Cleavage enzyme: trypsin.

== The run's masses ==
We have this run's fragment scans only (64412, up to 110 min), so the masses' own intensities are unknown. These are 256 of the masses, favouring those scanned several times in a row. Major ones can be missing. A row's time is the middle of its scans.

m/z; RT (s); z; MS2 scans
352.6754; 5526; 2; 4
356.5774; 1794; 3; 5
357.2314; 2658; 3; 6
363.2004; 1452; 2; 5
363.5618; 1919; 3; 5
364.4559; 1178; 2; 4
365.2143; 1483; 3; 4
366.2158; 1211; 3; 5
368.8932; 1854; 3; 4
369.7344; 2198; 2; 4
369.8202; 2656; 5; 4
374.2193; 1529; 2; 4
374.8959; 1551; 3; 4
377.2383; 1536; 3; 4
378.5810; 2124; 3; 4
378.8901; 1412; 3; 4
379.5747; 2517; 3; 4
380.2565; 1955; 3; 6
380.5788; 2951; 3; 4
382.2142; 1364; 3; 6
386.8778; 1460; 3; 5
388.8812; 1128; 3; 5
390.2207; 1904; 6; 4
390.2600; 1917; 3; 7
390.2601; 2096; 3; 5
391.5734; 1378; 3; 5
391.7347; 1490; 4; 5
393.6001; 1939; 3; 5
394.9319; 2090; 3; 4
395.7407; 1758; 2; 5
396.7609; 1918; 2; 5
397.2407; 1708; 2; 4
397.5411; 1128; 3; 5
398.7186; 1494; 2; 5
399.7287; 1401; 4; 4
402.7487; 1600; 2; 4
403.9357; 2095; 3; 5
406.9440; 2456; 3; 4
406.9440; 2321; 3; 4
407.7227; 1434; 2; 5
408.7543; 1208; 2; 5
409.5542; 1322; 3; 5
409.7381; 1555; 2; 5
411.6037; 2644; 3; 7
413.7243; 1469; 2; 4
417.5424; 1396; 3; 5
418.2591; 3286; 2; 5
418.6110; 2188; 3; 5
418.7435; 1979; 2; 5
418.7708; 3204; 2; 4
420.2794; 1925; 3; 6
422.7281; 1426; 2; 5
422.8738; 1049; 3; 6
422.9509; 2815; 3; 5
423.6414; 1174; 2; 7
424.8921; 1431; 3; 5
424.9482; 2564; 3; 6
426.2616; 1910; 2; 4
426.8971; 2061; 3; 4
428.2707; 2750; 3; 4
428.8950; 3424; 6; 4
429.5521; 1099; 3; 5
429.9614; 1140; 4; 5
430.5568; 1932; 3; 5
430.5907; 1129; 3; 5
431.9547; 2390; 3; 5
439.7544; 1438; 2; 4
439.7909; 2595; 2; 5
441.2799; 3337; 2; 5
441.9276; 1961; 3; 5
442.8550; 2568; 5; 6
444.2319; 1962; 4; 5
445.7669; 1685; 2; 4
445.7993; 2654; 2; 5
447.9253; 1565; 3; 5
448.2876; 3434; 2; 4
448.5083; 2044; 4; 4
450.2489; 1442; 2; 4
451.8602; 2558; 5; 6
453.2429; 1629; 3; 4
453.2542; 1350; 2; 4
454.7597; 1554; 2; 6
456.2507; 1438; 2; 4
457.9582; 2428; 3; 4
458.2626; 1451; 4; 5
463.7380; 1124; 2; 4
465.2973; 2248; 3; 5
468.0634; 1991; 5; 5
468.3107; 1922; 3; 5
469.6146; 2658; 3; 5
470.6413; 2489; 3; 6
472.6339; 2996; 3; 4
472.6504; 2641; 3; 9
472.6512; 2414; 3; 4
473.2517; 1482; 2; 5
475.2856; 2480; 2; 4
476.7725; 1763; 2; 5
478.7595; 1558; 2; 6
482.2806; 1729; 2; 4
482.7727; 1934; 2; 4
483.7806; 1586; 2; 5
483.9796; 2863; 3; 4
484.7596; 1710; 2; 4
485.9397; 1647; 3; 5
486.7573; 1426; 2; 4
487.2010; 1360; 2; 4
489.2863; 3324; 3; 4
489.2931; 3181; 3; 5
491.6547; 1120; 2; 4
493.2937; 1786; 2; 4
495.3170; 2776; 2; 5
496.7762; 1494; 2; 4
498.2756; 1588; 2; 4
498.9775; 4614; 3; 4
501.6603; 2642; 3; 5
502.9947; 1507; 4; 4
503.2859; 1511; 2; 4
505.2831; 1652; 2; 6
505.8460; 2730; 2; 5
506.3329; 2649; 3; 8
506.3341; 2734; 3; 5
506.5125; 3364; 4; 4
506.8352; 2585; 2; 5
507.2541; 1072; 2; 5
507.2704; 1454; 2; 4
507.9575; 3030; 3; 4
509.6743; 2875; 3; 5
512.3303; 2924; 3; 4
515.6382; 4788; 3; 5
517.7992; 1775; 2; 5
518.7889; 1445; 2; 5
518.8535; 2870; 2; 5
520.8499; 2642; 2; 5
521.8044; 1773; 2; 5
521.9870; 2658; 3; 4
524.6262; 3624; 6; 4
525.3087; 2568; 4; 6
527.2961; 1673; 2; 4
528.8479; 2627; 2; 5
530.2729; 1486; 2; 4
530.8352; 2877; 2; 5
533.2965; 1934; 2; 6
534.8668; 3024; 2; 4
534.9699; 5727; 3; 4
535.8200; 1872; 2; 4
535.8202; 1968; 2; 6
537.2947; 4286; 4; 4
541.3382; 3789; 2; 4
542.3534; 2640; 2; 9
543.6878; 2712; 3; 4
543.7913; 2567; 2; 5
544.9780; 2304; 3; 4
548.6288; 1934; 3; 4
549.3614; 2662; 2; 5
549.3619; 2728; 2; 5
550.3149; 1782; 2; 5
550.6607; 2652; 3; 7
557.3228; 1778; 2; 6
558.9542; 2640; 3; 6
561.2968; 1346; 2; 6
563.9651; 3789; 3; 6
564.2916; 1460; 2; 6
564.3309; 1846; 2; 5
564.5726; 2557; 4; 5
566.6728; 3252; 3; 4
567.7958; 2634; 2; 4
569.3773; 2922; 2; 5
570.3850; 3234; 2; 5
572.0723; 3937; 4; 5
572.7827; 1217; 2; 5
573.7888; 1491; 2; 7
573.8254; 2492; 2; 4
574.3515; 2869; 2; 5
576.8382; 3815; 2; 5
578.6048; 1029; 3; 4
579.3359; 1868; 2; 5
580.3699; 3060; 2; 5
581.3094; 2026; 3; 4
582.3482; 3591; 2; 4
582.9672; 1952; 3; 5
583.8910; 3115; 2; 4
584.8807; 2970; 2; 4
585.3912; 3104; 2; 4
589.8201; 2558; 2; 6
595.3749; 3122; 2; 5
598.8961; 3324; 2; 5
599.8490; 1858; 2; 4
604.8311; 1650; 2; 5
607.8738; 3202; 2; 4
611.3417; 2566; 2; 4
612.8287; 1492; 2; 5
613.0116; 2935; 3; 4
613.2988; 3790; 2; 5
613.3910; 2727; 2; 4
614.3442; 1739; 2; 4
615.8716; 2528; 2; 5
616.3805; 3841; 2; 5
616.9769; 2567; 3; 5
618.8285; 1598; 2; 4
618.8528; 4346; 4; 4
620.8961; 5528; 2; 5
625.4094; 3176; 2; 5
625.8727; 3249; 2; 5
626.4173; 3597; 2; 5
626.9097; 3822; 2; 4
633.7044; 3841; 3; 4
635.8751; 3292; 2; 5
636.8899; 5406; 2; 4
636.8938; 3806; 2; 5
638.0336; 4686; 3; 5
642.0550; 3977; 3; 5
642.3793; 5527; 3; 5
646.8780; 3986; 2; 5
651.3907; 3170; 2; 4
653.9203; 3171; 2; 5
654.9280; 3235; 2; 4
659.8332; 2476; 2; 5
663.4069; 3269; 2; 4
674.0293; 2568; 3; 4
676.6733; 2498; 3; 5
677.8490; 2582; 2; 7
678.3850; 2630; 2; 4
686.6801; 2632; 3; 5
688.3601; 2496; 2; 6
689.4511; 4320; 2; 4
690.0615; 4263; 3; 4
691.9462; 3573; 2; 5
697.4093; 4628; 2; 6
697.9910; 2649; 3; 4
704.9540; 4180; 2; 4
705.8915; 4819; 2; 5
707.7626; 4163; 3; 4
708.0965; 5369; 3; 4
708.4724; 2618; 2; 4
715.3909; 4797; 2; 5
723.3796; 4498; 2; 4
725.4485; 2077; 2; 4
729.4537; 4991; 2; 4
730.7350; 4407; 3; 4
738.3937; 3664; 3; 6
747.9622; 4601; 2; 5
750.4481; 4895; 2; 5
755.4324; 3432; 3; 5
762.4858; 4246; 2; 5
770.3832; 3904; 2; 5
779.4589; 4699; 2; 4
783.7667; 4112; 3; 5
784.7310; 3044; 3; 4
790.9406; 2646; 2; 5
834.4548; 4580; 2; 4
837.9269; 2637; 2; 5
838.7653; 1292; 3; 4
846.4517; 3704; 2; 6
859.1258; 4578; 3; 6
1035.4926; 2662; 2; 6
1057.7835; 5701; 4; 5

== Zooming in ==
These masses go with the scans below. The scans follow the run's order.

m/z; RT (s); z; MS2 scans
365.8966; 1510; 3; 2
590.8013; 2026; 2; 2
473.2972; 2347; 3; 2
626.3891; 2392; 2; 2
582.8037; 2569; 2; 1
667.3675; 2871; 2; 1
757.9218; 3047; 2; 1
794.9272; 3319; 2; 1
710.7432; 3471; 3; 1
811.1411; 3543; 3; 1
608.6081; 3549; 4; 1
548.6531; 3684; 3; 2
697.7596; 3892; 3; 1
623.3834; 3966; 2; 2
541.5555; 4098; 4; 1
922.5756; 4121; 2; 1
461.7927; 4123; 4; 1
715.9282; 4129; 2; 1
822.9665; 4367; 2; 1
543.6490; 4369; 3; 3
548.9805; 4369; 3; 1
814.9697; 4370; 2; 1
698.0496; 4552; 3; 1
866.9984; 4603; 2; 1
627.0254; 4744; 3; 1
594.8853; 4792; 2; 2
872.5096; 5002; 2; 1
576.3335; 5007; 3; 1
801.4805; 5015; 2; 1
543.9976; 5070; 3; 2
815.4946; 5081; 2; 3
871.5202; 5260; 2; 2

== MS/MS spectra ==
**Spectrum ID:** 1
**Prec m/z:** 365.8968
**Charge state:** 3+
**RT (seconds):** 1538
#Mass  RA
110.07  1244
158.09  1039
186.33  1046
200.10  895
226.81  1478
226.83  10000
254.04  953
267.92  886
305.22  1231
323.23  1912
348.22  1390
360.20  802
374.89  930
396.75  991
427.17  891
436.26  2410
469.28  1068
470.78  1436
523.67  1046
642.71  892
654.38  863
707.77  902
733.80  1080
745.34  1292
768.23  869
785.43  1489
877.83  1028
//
Possible peptides: no peptide assigned

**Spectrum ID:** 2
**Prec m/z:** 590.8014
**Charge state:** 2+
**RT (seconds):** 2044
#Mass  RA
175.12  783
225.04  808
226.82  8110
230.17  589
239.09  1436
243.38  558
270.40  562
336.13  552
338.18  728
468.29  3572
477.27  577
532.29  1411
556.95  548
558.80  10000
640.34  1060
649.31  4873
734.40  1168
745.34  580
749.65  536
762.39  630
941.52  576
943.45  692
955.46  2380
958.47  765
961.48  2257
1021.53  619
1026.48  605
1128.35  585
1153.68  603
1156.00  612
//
Possible peptides: {"[+304.2071]-GDGDIPM[+15.9949]R": "very high"}
Peak annotations:
y1	175.12
y4-CH4SO	468.29
b2	477.27
y4	532.29
p-CH4SO^2	558.80
y6-CH4SO	640.34
b4	649.31
a5	734.40
b5	762.39

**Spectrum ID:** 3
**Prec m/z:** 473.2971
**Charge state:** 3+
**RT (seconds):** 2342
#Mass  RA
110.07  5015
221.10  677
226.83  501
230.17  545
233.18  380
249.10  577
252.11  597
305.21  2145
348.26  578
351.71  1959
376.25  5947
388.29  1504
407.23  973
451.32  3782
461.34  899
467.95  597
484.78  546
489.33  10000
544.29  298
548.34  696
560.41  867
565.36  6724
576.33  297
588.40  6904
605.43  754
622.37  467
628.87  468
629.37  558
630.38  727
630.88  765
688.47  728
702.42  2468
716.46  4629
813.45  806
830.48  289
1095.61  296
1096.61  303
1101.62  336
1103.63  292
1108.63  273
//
Possible peptides: {"[+304.2071]-ALVQHNK[+304.2071]": "very high"}
Peak annotations:
Imm-H	110.07
internal HN	252.11
cleaved tag	305.21
a1	348.26
y3^2	351.71
b1	376.25
y4-NH3^2	407.23
y1	451.32
a2	461.34
b2	489.33
y2-NH3	548.34
a3	560.41
y2	565.36
b3	588.40
a4	688.47
y3	702.42
b4	716.46
y4-NH3	813.45
y4	830.48

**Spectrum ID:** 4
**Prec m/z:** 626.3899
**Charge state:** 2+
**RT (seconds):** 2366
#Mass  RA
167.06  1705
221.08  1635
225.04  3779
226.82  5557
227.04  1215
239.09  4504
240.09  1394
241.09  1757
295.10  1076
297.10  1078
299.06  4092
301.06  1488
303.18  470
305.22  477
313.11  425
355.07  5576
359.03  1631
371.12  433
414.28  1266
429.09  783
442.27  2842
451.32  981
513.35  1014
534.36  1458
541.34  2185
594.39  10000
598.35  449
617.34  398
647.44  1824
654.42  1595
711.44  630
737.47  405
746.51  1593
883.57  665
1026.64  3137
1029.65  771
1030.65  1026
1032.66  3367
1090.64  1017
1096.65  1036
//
Possible peptides: no peptide assigned

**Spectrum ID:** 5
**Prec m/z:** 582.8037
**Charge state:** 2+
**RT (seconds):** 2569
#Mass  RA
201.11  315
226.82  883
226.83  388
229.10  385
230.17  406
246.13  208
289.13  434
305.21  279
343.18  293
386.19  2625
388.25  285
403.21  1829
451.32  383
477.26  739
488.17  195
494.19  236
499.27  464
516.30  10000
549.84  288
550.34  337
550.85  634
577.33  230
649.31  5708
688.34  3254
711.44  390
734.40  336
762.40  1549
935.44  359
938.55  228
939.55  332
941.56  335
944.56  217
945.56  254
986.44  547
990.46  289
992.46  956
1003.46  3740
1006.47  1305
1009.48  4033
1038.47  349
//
Against scan 2, the neutral mass is about 16.00 Da lighter. Shared peaks include scan 2's b2, b4 and b5. Moved by the same mass: that scan's y4 to 516.30.
Possible peptides: {"[+304.2071]-GDGDIPMR": "high"}
Peak annotations:
internal PM-CO	201.11
internal PM	229.10
y2-NH3	289.13
cleaved tag	305.21
y3-NH3	386.19
y3	403.21
b2	477.26
y4-NH3	499.27
y4	516.30
b4	649.31
y6	688.34
a5	734.40
b5	762.40

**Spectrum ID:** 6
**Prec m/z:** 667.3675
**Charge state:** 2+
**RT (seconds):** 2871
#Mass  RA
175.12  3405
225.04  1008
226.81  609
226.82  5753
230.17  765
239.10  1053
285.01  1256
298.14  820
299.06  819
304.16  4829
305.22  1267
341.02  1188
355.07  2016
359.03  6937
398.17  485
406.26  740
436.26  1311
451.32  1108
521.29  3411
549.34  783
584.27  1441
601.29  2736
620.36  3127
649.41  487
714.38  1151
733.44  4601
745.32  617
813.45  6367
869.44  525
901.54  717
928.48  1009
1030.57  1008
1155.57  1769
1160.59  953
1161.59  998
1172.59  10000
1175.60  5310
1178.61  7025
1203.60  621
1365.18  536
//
Possible peptides: {"[+304.2071]-TDVLPAEER": "very high"}
Peak annotations:
y1	175.12
internal PAE	298.14
y2	304.16
cleaved tag	305.22
b1	406.26
b2	521.29
y5-NH3	584.27
y5	601.29
b3	620.36
y6	714.38
b4	733.44
y7	813.45
b6	901.54
y8	928.48
b7	1030.57

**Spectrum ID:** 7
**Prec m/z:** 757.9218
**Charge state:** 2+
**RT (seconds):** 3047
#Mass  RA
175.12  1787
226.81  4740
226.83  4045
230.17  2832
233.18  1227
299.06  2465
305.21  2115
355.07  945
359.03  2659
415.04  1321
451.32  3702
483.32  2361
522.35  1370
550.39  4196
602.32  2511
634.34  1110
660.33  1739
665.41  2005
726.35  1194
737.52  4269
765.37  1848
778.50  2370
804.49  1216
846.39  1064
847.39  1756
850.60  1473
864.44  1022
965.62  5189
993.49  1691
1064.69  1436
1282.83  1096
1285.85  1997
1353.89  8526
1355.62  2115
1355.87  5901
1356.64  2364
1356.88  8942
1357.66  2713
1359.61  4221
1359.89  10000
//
Possible peptides: {"[+304.2071]-EEAMVEAK[+304.2071]": "high"}
Peak annotations:
cleaved tag	305.21
y1	451.32
y2	522.35
b3	634.34
b4	765.37
b5	864.44
b6	993.49

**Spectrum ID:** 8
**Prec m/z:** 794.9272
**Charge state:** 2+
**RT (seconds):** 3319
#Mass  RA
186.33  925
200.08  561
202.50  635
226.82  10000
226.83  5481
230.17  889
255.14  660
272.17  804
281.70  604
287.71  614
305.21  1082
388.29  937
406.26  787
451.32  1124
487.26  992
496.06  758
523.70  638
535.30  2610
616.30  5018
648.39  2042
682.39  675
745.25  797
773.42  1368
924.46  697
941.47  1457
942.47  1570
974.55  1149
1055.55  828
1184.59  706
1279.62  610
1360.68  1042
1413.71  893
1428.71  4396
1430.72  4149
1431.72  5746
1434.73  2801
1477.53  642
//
Possible peptides: {"[+304.2071]-TELPIDENTPR": "very high"}
Peak annotations:
y2-NH3	255.14
y2	272.17
cleaved tag	305.21
b1	406.26
y4	487.26
b2	535.30
y5	616.30
b3	648.39
y8	941.47
y8 iso1	942.47

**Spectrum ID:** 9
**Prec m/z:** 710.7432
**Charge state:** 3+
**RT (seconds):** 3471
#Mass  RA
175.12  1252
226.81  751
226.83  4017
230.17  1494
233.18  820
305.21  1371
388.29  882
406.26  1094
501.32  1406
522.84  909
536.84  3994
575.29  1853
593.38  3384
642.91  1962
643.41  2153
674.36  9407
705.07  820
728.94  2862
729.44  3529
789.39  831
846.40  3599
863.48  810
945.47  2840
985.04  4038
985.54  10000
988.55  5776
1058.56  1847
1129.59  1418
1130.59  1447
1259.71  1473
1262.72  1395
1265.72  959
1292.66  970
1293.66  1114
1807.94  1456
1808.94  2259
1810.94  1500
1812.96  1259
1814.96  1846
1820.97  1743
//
Possible peptides: {"[+304.2071]-TK[+304.2071]YALVGDVGGTNAR": "very high"}
Peak annotations:
y1	175.12
cleaved tag	305.21
b1	406.26
b3^2	501.32
b4^2	536.84
y6	575.29
b5^2	593.38
b6^2	642.91
b6^2 iso1	643.41
y7	674.36
p-NH3^3	705.07
b8^2	728.94
b8^2 iso1	729.44
y8	789.39
y9	846.40
y10	945.47
y11	1058.56
y12	1129.59
y12 iso1	1130.59
y13	1292.66
y13 iso1	1293.66

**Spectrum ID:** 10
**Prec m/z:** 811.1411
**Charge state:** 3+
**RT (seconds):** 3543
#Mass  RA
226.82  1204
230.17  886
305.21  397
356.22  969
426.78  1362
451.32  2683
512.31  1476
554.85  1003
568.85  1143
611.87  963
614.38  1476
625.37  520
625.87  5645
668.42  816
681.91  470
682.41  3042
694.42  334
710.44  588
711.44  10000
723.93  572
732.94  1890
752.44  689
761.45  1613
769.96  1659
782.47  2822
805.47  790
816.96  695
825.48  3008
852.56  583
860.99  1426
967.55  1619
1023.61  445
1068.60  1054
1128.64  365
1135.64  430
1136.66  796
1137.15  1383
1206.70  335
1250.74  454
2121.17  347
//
Possible peptides: {"[+304.2071]-K[+304.2071]DGNLNLTGQAPYK[+304.2071]": "very high"}
Peak annotations:
cleaved tag	305.21
y3^2	356.22
b2^2	426.78
y1	451.32
b4^2	512.31
b5^2	568.85
y2	614.38
b6^2	625.87
b7^2	682.41
y3	711.44
b8-H2O^2	723.93
b8^2	732.94
b9-H2O^2	752.44
b9^2	761.45
y4	782.47
p-NH3^3	805.47
b10-NH3^2	816.96
b10^2	825.48
b11^2	860.99
y6	967.55
b4	1023.61
y7	1068.60
b6	1250.74

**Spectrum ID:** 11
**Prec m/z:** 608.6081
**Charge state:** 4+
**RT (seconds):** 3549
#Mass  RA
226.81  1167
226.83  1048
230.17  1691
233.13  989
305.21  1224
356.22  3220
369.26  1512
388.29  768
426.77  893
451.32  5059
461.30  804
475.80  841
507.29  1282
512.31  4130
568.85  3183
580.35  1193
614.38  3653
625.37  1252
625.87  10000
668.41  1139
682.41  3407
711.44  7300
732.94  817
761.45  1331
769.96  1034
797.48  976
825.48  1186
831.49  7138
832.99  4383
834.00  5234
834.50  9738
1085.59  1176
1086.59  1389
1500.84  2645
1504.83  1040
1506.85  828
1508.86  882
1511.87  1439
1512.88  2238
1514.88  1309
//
The same neutral mass as scan 10, at another charge and at about the same time. The peaks in common include scan 10's b7^2, b8^2, b9^2, b10^2, y1, y2, y3 and y3^2.
Possible peptides: {"[+304.2071]-K[+304.2071]DGNLNLTGQAPYK[+304.2071]": "very high"}
Peak annotations:
cleaved tag	305.21
y3^2	356.22
b1^2	369.26
b2^2	426.77
y1	451.32
b4^2	512.31
b5^2	568.85
y2	614.38
b6^2	625.87
b7^2	682.41
y3	711.44
b8^2	732.94
b9^2	761.45
b10^2	825.48

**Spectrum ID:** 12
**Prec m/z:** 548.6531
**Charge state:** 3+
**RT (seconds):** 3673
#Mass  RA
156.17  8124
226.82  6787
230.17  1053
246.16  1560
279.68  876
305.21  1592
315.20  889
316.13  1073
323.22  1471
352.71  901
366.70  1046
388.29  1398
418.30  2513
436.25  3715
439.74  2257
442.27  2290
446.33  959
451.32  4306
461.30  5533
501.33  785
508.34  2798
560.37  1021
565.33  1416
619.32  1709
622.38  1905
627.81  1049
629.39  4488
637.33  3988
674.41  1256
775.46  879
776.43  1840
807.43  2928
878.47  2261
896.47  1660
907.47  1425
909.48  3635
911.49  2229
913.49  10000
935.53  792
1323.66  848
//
Possible peptides: {"[+304.2071]-GVPAM[+15.9949]FVNGK[+304.2071]": "very high"}
Peak annotations:
cleaved tag	305.21
internal PAM[+15.9949]	316.13
y1	451.32
b2	461.30
y2	508.34
y3	622.38
b4	629.39
b5	776.43

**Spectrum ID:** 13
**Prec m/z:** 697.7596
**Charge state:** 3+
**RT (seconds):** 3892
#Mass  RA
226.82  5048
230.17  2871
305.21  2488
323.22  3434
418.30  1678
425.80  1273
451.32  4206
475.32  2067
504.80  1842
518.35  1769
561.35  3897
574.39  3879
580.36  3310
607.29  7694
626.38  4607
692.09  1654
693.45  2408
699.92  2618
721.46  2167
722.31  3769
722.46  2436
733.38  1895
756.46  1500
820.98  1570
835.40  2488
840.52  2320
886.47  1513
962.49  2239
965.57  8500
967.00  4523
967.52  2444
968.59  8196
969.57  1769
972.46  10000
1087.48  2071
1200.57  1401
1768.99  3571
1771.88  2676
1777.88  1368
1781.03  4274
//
Possible peptides: {"[+304.2071]-LK[+304.2071]ANSEFLEK[+304.2071]": "very high"}
Peak annotations:
cleaved tag	305.21
b1	418.30
b2^2	425.80
y1	451.32
b4^2	518.35
y2	580.36
b6^2	626.38
p-NH3^3	692.09
y3	693.45
b7^2	699.92
b8^2	756.46
b9^2	820.98
y4	840.52

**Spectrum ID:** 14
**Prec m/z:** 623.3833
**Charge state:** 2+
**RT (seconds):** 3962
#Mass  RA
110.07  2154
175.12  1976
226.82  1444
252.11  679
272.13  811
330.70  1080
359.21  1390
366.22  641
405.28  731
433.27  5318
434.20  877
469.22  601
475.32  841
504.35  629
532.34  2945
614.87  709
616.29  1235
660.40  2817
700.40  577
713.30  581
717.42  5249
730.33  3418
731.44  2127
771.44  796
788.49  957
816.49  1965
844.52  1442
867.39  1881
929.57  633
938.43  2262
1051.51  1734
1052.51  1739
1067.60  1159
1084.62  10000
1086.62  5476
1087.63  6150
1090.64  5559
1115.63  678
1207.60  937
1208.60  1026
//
Possible peptides: {"[+304.2071]-GIANALLNR": "high"}
Peak annotations:
y1	175.12
y2-NH3	272.13
b2	475.32
p-NH3^2	614.87
b4	660.40
y6	700.40
b5	731.44
y7	771.44
b6	844.52
Likely also present: [+304.2071]-QVQGVLAHNFYMR (3+), giving y3 469.22, b2 532.34, y4 616.29, b4 717.42, y5 730.33, b5 816.49, y6 867.39, b6 929.57, y7 938.43, y8 1051.51, y10 1207.60

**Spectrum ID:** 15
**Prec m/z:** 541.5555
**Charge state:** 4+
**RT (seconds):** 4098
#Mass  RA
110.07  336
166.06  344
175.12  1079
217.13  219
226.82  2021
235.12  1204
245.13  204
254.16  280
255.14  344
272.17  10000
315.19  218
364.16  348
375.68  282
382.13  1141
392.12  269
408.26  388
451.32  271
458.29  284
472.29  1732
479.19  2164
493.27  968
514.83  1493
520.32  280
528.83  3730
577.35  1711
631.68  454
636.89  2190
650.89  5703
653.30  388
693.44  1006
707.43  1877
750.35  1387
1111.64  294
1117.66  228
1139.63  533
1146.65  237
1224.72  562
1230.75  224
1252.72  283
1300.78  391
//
Possible peptides: {"[+304.2071]-GSRPIQLPFIPHEDPR": "very high"}
Peak annotations:
Imm-H	110.07
y1	175.12
internal PF-CO	217.13
internal PH	235.12
internal PF	245.13
y2-H2O	254.16
y2-NH3	255.14
y2	272.17
internal PHE	364.16
y6^2	375.68
internal HED	382.13
b5^2	408.26
b6^2	472.29
internal PHED	479.19
b7-NH3^2	520.32
b7^2	528.83
b8^2	577.35
b9^2	650.89
y5	653.30
b10^2	707.43
y6	750.35
b9	1300.78

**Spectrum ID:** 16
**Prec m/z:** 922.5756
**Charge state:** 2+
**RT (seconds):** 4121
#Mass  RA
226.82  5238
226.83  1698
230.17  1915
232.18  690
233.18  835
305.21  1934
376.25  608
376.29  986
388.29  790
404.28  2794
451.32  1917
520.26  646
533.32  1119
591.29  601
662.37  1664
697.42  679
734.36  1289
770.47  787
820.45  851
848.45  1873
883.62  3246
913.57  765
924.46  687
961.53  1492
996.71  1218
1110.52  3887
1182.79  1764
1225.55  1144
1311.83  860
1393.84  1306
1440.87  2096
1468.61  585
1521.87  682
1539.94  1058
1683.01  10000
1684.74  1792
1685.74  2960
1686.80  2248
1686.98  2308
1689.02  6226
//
Possible peptides: {"[+304.2071]-VEEWIK[+304.2071]K[+304.2071]": "very high"}
Peak annotations:
cleaved tag	305.21
a1	376.29
b1	404.28
y1	451.32
b2	533.32
b3	662.37
b6^2	697.42
a4	820.45
b4	848.45
y2	883.62
p-H2O^2	913.57
b5	961.53
y3	996.71
y4	1182.79
y5	1311.83
b6	1393.84
y6	1440.87

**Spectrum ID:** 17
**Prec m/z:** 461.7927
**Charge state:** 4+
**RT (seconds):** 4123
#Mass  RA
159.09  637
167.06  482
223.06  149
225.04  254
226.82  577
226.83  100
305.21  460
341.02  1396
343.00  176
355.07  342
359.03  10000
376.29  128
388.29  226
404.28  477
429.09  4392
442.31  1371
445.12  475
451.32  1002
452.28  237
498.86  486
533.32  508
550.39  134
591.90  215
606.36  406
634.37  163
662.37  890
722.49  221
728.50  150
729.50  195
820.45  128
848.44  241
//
The same neutral mass as scan 16, at another charge and at about the same time. The peaks in common include that scan's b1, b2, b3, b4 and y1.
Possible peptides: {"[+304.2071]-VEEWIK[+304.2071]K[+304.2071]": "very high"}
Peak annotations:
Imm-W	159.09
cleaved tag	305.21
a1	376.29
b1	404.28
y2^2	442.31
y1	451.32
y3^2	498.86
b2	533.32
y4^2	591.90
a3	634.37
b3	662.37
a4	820.45
b4	848.44

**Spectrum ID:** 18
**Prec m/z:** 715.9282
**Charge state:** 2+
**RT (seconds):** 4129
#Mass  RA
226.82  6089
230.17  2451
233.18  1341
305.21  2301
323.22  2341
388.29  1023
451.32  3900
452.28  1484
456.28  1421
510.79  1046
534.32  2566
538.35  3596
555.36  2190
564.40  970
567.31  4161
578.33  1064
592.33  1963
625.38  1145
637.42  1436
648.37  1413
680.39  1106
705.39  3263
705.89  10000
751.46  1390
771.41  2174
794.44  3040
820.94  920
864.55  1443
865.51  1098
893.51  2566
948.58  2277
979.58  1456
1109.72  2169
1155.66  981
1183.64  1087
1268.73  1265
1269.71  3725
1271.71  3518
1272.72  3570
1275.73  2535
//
Possible peptides: {"[+304.2071]-FDLNVSK[+304.2071]": "very high"}
Peak annotations:
cleaved tag	305.21
y1	451.32
b1	452.28
y2	538.35
b2	567.31
y3	637.42
b3	680.39
y4	751.46
b4	794.44
y5	864.55
a5	865.51
b5	893.51
y6	979.58

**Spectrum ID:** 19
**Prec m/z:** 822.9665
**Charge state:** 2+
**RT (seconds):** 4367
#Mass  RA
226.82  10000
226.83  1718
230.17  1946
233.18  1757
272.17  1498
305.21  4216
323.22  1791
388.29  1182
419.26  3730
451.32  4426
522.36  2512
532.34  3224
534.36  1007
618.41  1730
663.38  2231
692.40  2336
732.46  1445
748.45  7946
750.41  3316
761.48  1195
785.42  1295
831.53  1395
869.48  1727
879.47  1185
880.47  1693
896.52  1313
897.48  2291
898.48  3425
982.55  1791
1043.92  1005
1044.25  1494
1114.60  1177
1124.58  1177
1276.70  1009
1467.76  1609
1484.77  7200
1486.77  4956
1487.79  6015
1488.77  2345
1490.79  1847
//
Possible peptides: {"[+304.2071]-NLMSFPEAK[+304.2071]": "very high"}
Peak annotations:
cleaved tag	305.21
b1	419.26
y1	451.32
y2	522.36
b2	532.34
b3	663.38
y4	748.45
b4	750.41
a5	869.48
b5-H2O	879.47
b5	897.48
y6	982.55

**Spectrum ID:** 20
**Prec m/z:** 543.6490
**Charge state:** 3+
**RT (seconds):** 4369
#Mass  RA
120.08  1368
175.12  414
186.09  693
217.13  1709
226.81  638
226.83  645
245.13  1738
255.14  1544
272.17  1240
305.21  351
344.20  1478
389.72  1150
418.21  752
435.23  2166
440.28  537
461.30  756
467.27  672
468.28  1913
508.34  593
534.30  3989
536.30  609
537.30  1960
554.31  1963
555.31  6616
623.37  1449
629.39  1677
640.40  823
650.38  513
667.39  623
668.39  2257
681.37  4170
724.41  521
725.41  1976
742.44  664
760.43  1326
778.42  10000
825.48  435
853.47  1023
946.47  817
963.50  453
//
Against scan 12, this peptide measures about 15.01 Da lighter. Shared peaks include that scan's b2, b4 and y2.
Possible peptides: {"[+304.2071]-GVPAMFVN[+0.9840]GK[+304.2071]": "moderate"}
Peak annotations:
Imm-F	120.08
cleaved tag	305.21
b2	461.30
y2	508.34
y7^2	536.30
y3	623.37
b4	629.39
b5	760.43

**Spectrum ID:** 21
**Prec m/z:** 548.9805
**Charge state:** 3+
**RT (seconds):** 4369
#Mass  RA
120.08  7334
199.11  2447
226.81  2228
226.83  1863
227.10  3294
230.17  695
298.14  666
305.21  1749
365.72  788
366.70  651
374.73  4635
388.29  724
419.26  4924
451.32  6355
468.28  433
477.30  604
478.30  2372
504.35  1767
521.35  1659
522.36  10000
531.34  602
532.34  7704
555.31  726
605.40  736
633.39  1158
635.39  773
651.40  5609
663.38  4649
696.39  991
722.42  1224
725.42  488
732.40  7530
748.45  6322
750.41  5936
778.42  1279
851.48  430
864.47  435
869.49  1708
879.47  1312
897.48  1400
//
Same neutral mass as scan 19, in a different charge state and at about the same time. The peaks in common include that scan's b1, b2, b3, b4, b5, y1, y2 and y4.
Possible peptides: {"[+304.2071]-NLMSFPEAK[+304.2071]": "very high"}
Peak annotations:
Imm-F	120.08
internal PE-CO	199.11
internal PE	227.10
internal PEA	298.14
cleaved tag	305.21
y4-H2O^2	365.72
y4^2	374.73
b1	419.26
y1	451.32
a2	504.35
y2	522.36
b2	532.34
y3-H2O	633.39
a3	635.39
y3	651.40
b3	663.38
a4	722.42
b4-H2O	732.40
y4	748.45
b4	750.41
a5	869.49
b5-H2O	879.47
b5	897.48

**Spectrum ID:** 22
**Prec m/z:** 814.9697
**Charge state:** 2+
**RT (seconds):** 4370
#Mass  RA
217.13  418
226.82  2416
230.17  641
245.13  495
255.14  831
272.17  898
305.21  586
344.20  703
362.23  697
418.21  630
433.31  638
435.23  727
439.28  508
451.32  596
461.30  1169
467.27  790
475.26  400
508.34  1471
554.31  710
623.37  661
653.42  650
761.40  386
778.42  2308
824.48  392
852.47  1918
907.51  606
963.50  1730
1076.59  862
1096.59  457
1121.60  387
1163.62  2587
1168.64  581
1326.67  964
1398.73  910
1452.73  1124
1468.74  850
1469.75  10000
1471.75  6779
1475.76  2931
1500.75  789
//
Compared with scan 12, this peptide measures about 15.01 Da lighter. The peaks in common include scan 12's b2, y1 and y2.
Possible peptides: {"[+304.2071]-GVPAMFVN[+0.9840]GK[+304.2071]": "very high"}
Peak annotations:
cleaved tag	305.21
b1	362.23
a2	433.31
y1	451.32
b2	461.30
y2	508.34
y3	623.37
y5-NH3	852.47
b6	907.51
b8	1121.60
y8	1168.64

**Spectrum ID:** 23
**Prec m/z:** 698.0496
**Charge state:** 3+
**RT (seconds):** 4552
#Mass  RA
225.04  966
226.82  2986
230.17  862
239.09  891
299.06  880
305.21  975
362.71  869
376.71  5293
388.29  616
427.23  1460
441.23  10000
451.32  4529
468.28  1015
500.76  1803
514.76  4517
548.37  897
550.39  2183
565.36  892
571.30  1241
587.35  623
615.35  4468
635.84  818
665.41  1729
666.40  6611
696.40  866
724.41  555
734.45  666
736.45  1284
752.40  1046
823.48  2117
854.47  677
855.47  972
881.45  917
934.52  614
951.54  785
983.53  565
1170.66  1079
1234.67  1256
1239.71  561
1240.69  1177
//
Possible peptides: {"[+304.2071]-YFHEFLQSADVK[+304.2071]": "very high"}
Peak annotations:
cleaved tag	305.21
b3^2	376.71
b4^2	441.23
y1	451.32
b1	468.28
b5^2	514.76
y2	550.39
b6^2	571.30
a2	587.35
b2	615.35
y3	665.41
a3	724.41
y4	736.45
b3	752.40
y5	823.48
b4	881.45
y6-NH3	934.52
y6	951.54

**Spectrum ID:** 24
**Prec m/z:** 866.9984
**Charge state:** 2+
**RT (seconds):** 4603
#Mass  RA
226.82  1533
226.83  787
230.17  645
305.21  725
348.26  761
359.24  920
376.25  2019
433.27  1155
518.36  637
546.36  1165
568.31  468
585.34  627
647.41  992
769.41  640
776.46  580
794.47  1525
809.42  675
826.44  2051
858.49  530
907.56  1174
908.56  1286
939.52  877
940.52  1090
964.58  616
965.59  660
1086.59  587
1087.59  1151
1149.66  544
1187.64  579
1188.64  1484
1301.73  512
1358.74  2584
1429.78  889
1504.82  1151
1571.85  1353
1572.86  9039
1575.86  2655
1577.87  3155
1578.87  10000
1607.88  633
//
Possible peptides: {"[+304.2071]-AGLTFIGPSPEAIR": "very high"}
Peak annotations:
cleaved tag	305.21
a1	348.26
y3	359.24
b1	376.25
b2	433.27
a3	518.36
b3	546.36
y5-NH3	568.31
y5	585.34
b4	647.41
y7	769.41
b5-H2O	776.46
b5	794.47
y8-NH3	809.42
y8	826.44
p-NH3^2	858.49
b6	907.56
b6 iso1	908.56
y9	939.52
b7	964.58
b7 iso1	965.59
y10	1086.59
y11	1187.64

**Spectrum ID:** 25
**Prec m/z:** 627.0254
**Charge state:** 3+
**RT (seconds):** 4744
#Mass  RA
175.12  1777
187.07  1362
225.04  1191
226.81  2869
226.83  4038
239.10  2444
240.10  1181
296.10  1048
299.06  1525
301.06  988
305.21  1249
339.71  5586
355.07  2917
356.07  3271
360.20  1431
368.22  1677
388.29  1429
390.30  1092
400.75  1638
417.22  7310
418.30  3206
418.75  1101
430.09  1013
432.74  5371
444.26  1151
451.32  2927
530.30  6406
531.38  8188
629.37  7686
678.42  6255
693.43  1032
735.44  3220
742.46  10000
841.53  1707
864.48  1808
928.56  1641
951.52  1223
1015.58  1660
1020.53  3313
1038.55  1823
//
Possible peptides: {"[+304.2071]-LLM[+15.9949]GESSVLVLGGQR": "very high"}
Peak annotations:
y1	175.12
internal GE	187.07
cleaved tag	305.21
y3	360.20
a1	390.30
y4	417.22
b1	418.30
y5	530.30
b2	531.38
y6	629.37
b3	678.42
b4	735.44
y7	742.46
y8	841.53
b5	864.48
y9	928.56
b6	951.52
y10	1015.58
b7-H2O	1020.53
b7	1038.55

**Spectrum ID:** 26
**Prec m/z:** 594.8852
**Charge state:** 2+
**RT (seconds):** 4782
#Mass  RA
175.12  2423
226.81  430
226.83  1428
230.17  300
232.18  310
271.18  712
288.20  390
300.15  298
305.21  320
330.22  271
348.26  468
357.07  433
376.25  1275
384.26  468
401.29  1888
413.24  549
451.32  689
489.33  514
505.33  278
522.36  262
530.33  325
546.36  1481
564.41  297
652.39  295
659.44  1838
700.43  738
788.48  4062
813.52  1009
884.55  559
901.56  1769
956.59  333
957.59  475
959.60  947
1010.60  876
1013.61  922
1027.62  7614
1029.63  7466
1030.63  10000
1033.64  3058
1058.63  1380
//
Possible peptides: {"[+304.2071]-ALGIELLR": "very high"}
Peak annotations:
y1	175.12
y2-NH3	271.18
y2	288.20
internal GIE	300.15
cleaved tag	305.21
a1	348.26
b1	376.25
y3-NH3	384.26
y3	401.29
internal LGIE	413.24
b2	489.33
y4	530.33
b3	546.36
b4	659.44
y6	700.43
b5	788.48
y7	813.52
b6	901.56

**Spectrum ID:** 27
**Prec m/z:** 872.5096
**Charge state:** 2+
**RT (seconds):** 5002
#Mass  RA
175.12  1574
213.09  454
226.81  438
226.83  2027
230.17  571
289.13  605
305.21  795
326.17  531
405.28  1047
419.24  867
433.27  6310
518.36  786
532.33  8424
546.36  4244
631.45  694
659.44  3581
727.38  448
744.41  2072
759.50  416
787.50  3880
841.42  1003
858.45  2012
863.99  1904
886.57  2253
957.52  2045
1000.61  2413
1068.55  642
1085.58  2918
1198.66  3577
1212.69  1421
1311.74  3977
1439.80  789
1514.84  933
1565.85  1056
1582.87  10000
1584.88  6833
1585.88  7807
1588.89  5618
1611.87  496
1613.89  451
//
Possible peptides: {"[+304.2071]-QLIQVNPDILMR": "very high"}
Peak annotations:
y1	175.12
internal PD	213.09
y2-NH3	289.13
cleaved tag	305.21
internal PDI	326.17
a1	405.28
y3	419.24
b1	433.27
a2	518.36
y4	532.33
b2	546.36
a3	631.45
b3	659.44
y6-NH3	727.38
y6	744.41
a4	759.50
b4	787.50
y7-NH3	841.42
y7	858.45
p-NH3^2	863.99
b5	886.57
y8	957.52
b6	1000.61
y9-NH3	1068.55
y9	1085.58
y10	1198.66
b8	1212.69
y11	1311.74

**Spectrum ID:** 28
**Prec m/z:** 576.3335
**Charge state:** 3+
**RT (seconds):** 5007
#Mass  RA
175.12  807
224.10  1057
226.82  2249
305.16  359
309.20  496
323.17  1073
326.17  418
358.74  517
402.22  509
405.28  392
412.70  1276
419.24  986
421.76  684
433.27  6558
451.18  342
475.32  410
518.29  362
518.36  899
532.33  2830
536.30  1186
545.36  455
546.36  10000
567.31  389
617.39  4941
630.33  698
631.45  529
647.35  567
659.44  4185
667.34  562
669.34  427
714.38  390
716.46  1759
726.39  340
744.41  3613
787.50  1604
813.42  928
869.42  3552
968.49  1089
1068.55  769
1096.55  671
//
Against scan 27, this peptide measures about 17.03 Da lighter. Recurring here: scan 27's b1, b2, b3, b4, y1, y3, y4 and y6. Moved by the same mass: scan 27's y9 to 1068.55.
Possible peptides: {"[+304.2071]-QLIQVN[-17.0265]PDILMR": "moderate"}
Peak annotations:
y1	175.12
internal PDI	326.17
y3-NH3	402.22
a1	405.28
y7-NH3^2	412.70
y3	419.24
b1	433.27
a2	518.36
y4	532.33
b2	546.36
y5-NH3	630.33
a3	631.45
y5	647.35
b3	659.44
y6-H2O	726.39
y6	744.41
b4	787.50
y9	1068.55

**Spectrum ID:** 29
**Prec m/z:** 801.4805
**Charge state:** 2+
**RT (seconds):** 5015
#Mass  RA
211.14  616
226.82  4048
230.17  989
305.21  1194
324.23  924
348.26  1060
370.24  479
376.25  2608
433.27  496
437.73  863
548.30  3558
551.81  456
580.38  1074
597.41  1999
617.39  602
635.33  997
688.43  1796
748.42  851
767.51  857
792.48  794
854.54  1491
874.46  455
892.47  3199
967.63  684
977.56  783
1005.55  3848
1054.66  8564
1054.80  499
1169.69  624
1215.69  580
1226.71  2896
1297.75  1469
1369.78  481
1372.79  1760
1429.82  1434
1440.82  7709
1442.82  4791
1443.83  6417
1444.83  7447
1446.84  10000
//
Possible peptides: {"[+304.2071]-AGDSLSGLPLLVR": "very high"}
Peak annotations:
internal LP	211.14
cleaved tag	305.21
internal LPL	324.23
a1	348.26
y3-NH3	370.24
b1	376.25
b2	433.27
b3	548.30
y5-NH3	580.38
y5	597.41
b4	635.33
b5	748.42
y7	767.51
p-H2O^2	792.48
y8	854.54
b7-H2O	874.46
b7	892.47
y9	967.63
b8	1005.55
y10	1054.66
y11	1169.69
b10	1215.69
y12	1226.71

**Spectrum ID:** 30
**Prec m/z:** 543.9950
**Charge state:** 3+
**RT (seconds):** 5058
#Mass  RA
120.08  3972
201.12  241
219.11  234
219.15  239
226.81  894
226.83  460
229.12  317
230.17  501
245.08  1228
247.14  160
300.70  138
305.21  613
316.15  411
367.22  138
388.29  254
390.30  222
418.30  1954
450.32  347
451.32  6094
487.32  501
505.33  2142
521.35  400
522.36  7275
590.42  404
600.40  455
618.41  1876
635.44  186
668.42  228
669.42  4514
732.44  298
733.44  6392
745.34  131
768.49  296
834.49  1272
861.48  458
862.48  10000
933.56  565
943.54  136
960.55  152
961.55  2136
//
Possible peptides: {"[+304.2071]-LSLDEVFAK[+304.2071]": "very high"}
Peak annotations:
Imm-F	120.08
internal SL	201.12
internal FA	219.11
internal VF-CO	219.15
internal LD	229.12
internal DE	245.08
internal VF	247.14
cleaved tag	305.21
internal SLD	316.15
a1	390.30
b1	418.30
y1	451.32
b2-H2O	487.32
b2	505.33
y2	522.36
a3	590.42
b3-H2O	600.40
b3	618.41
y3	669.42
b4	733.44
y4	768.49
a5	834.49
b5	862.48
a6	933.56
b6-H2O	943.54
b6	961.55

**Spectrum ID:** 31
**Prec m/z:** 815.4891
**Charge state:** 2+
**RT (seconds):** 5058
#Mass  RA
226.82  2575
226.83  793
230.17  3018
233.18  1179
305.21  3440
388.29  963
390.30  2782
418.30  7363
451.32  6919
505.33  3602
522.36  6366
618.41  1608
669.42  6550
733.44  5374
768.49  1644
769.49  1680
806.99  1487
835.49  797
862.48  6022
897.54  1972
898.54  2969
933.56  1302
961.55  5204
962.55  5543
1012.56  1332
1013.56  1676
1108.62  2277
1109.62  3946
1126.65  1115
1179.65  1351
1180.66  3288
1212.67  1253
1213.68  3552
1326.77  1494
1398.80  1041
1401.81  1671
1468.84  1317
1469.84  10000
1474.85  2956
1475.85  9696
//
The same neutral mass as scan 30, at another charge and at about the same time. The peaks in common include scan 30's b3, b4, b5, b6, y1, y2, y3 and y4.
Possible peptides: {"[+304.2071]-LSLDEVFAK[+304.2071]": "very high"}
Peak annotations:
cleaved tag	305.21
a1	390.30
b1	418.30
y1	451.32
b2	505.33
y2	522.36
b3	618.41
y3	669.42
b4	733.44
y4	768.49
b5	862.48
y5	897.54
a6	933.56
b6	961.55
b6 iso1	962.55
y6	1012.56
y6 iso1	1013.56
b7	1108.62
b8	1179.65
y8	1212.67

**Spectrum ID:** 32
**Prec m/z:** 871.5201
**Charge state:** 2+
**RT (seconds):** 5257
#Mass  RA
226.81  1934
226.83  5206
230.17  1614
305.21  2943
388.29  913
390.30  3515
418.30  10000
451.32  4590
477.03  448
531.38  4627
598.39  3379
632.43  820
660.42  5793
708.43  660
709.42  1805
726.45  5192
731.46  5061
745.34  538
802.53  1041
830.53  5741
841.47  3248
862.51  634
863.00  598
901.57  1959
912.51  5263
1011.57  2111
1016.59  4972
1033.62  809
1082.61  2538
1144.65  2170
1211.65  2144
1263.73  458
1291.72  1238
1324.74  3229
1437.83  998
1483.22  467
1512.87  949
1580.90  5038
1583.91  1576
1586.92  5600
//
Possible peptides: {"[+304.2071]-IIEAVADQFK[+304.2071]": "very high"}
Peak annotations:
cleaved tag	305.21
a1	390.30
b1	418.30
y1	451.32
b2	531.38
y2	598.39
a3	632.43
b3	660.42
y3-H2O	708.43
y3-NH3	709.42
y3	726.45
b4	731.46
a5	802.53
b5	830.53
y4	841.47
p-H2O^2	862.51
p-NH3^2	863.00
b6	901.57
y5	912.51
y6	1011.57
b7	1016.59
y7	1082.61
b8	1144.65
y8	1211.65
a9	1263.73
b9	1291.72
y9	1324.74

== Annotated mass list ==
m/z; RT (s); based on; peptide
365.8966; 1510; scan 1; unknown
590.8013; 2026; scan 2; [+304.2071]-GDGDIPM[+15.9949]R
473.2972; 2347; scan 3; [+304.2071]-ALVQHNK[+304.2071]
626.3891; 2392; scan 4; unknown
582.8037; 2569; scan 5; [+304.2071]-GDGDIPMR
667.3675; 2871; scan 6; [+304.2071]-TDVLPAEER
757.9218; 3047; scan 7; [+304.2071]-EEAMVEAK[+304.2071]
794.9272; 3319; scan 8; [+304.2071]-TELPIDENTPR
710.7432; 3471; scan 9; [+304.2071]-TK[+304.2071]YALVGDVGGTNAR
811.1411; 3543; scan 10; [+304.2071]-K[+304.2071]DGNLNLTGQAPYK[+304.2071]
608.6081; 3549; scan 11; [+304.2071]-K[+304.2071]DGNLNLTGQAPYK[+304.2071]
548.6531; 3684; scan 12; [+304.2071]-GVPAM[+15.9949]FVNGK[+304.2071]
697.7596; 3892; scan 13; [+304.2071]-LK[+304.2071]ANSEFLEK[+304.2071]
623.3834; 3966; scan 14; [+304.2071]-GIANALLNR
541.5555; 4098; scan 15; [+304.2071]-GSRPIQLPFIPHEDPR
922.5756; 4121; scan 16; [+304.2071]-VEEWIK[+304.2071]K[+304.2071]
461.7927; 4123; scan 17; [+304.2071]-VEEWIK[+304.2071]K[+304.2071]
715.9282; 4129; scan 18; [+304.2071]-FDLNVSK[+304.2071]
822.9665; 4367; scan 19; [+304.2071]-NLMSFPEAK[+304.2071]
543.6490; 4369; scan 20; [+304.2071]-GVPAMFVN[+0.9840]GK[+304.2071] (uncertain)
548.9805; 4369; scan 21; [+304.2071]-NLMSFPEAK[+304.2071]
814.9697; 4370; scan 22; [+304.2071]-GVPAMFVN[+0.9840]GK[+304.2071]
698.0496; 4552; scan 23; [+304.2071]-YFHEFLQSADVK[+304.2071]
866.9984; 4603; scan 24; [+304.2071]-AGLTFIGPSPEAIR
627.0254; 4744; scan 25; [+304.2071]-LLM[+15.9949]GESSVLVLGGQR
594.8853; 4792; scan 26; [+304.2071]-ALGIELLR
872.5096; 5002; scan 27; [+304.2071]-QLIQVNPDILMR
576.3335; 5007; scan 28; [+304.2071]-QLIQVN[-17.0265]PDILMR (uncertain)
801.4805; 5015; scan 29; [+304.2071]-AGDSLSGLPLLVR
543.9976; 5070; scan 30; [+304.2071]-LSLDEVFAK[+304.2071]
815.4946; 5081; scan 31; [+304.2071]-LSLDEVFAK[+304.2071]
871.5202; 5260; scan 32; [+304.2071]-IIEAVADQFK[+304.2071]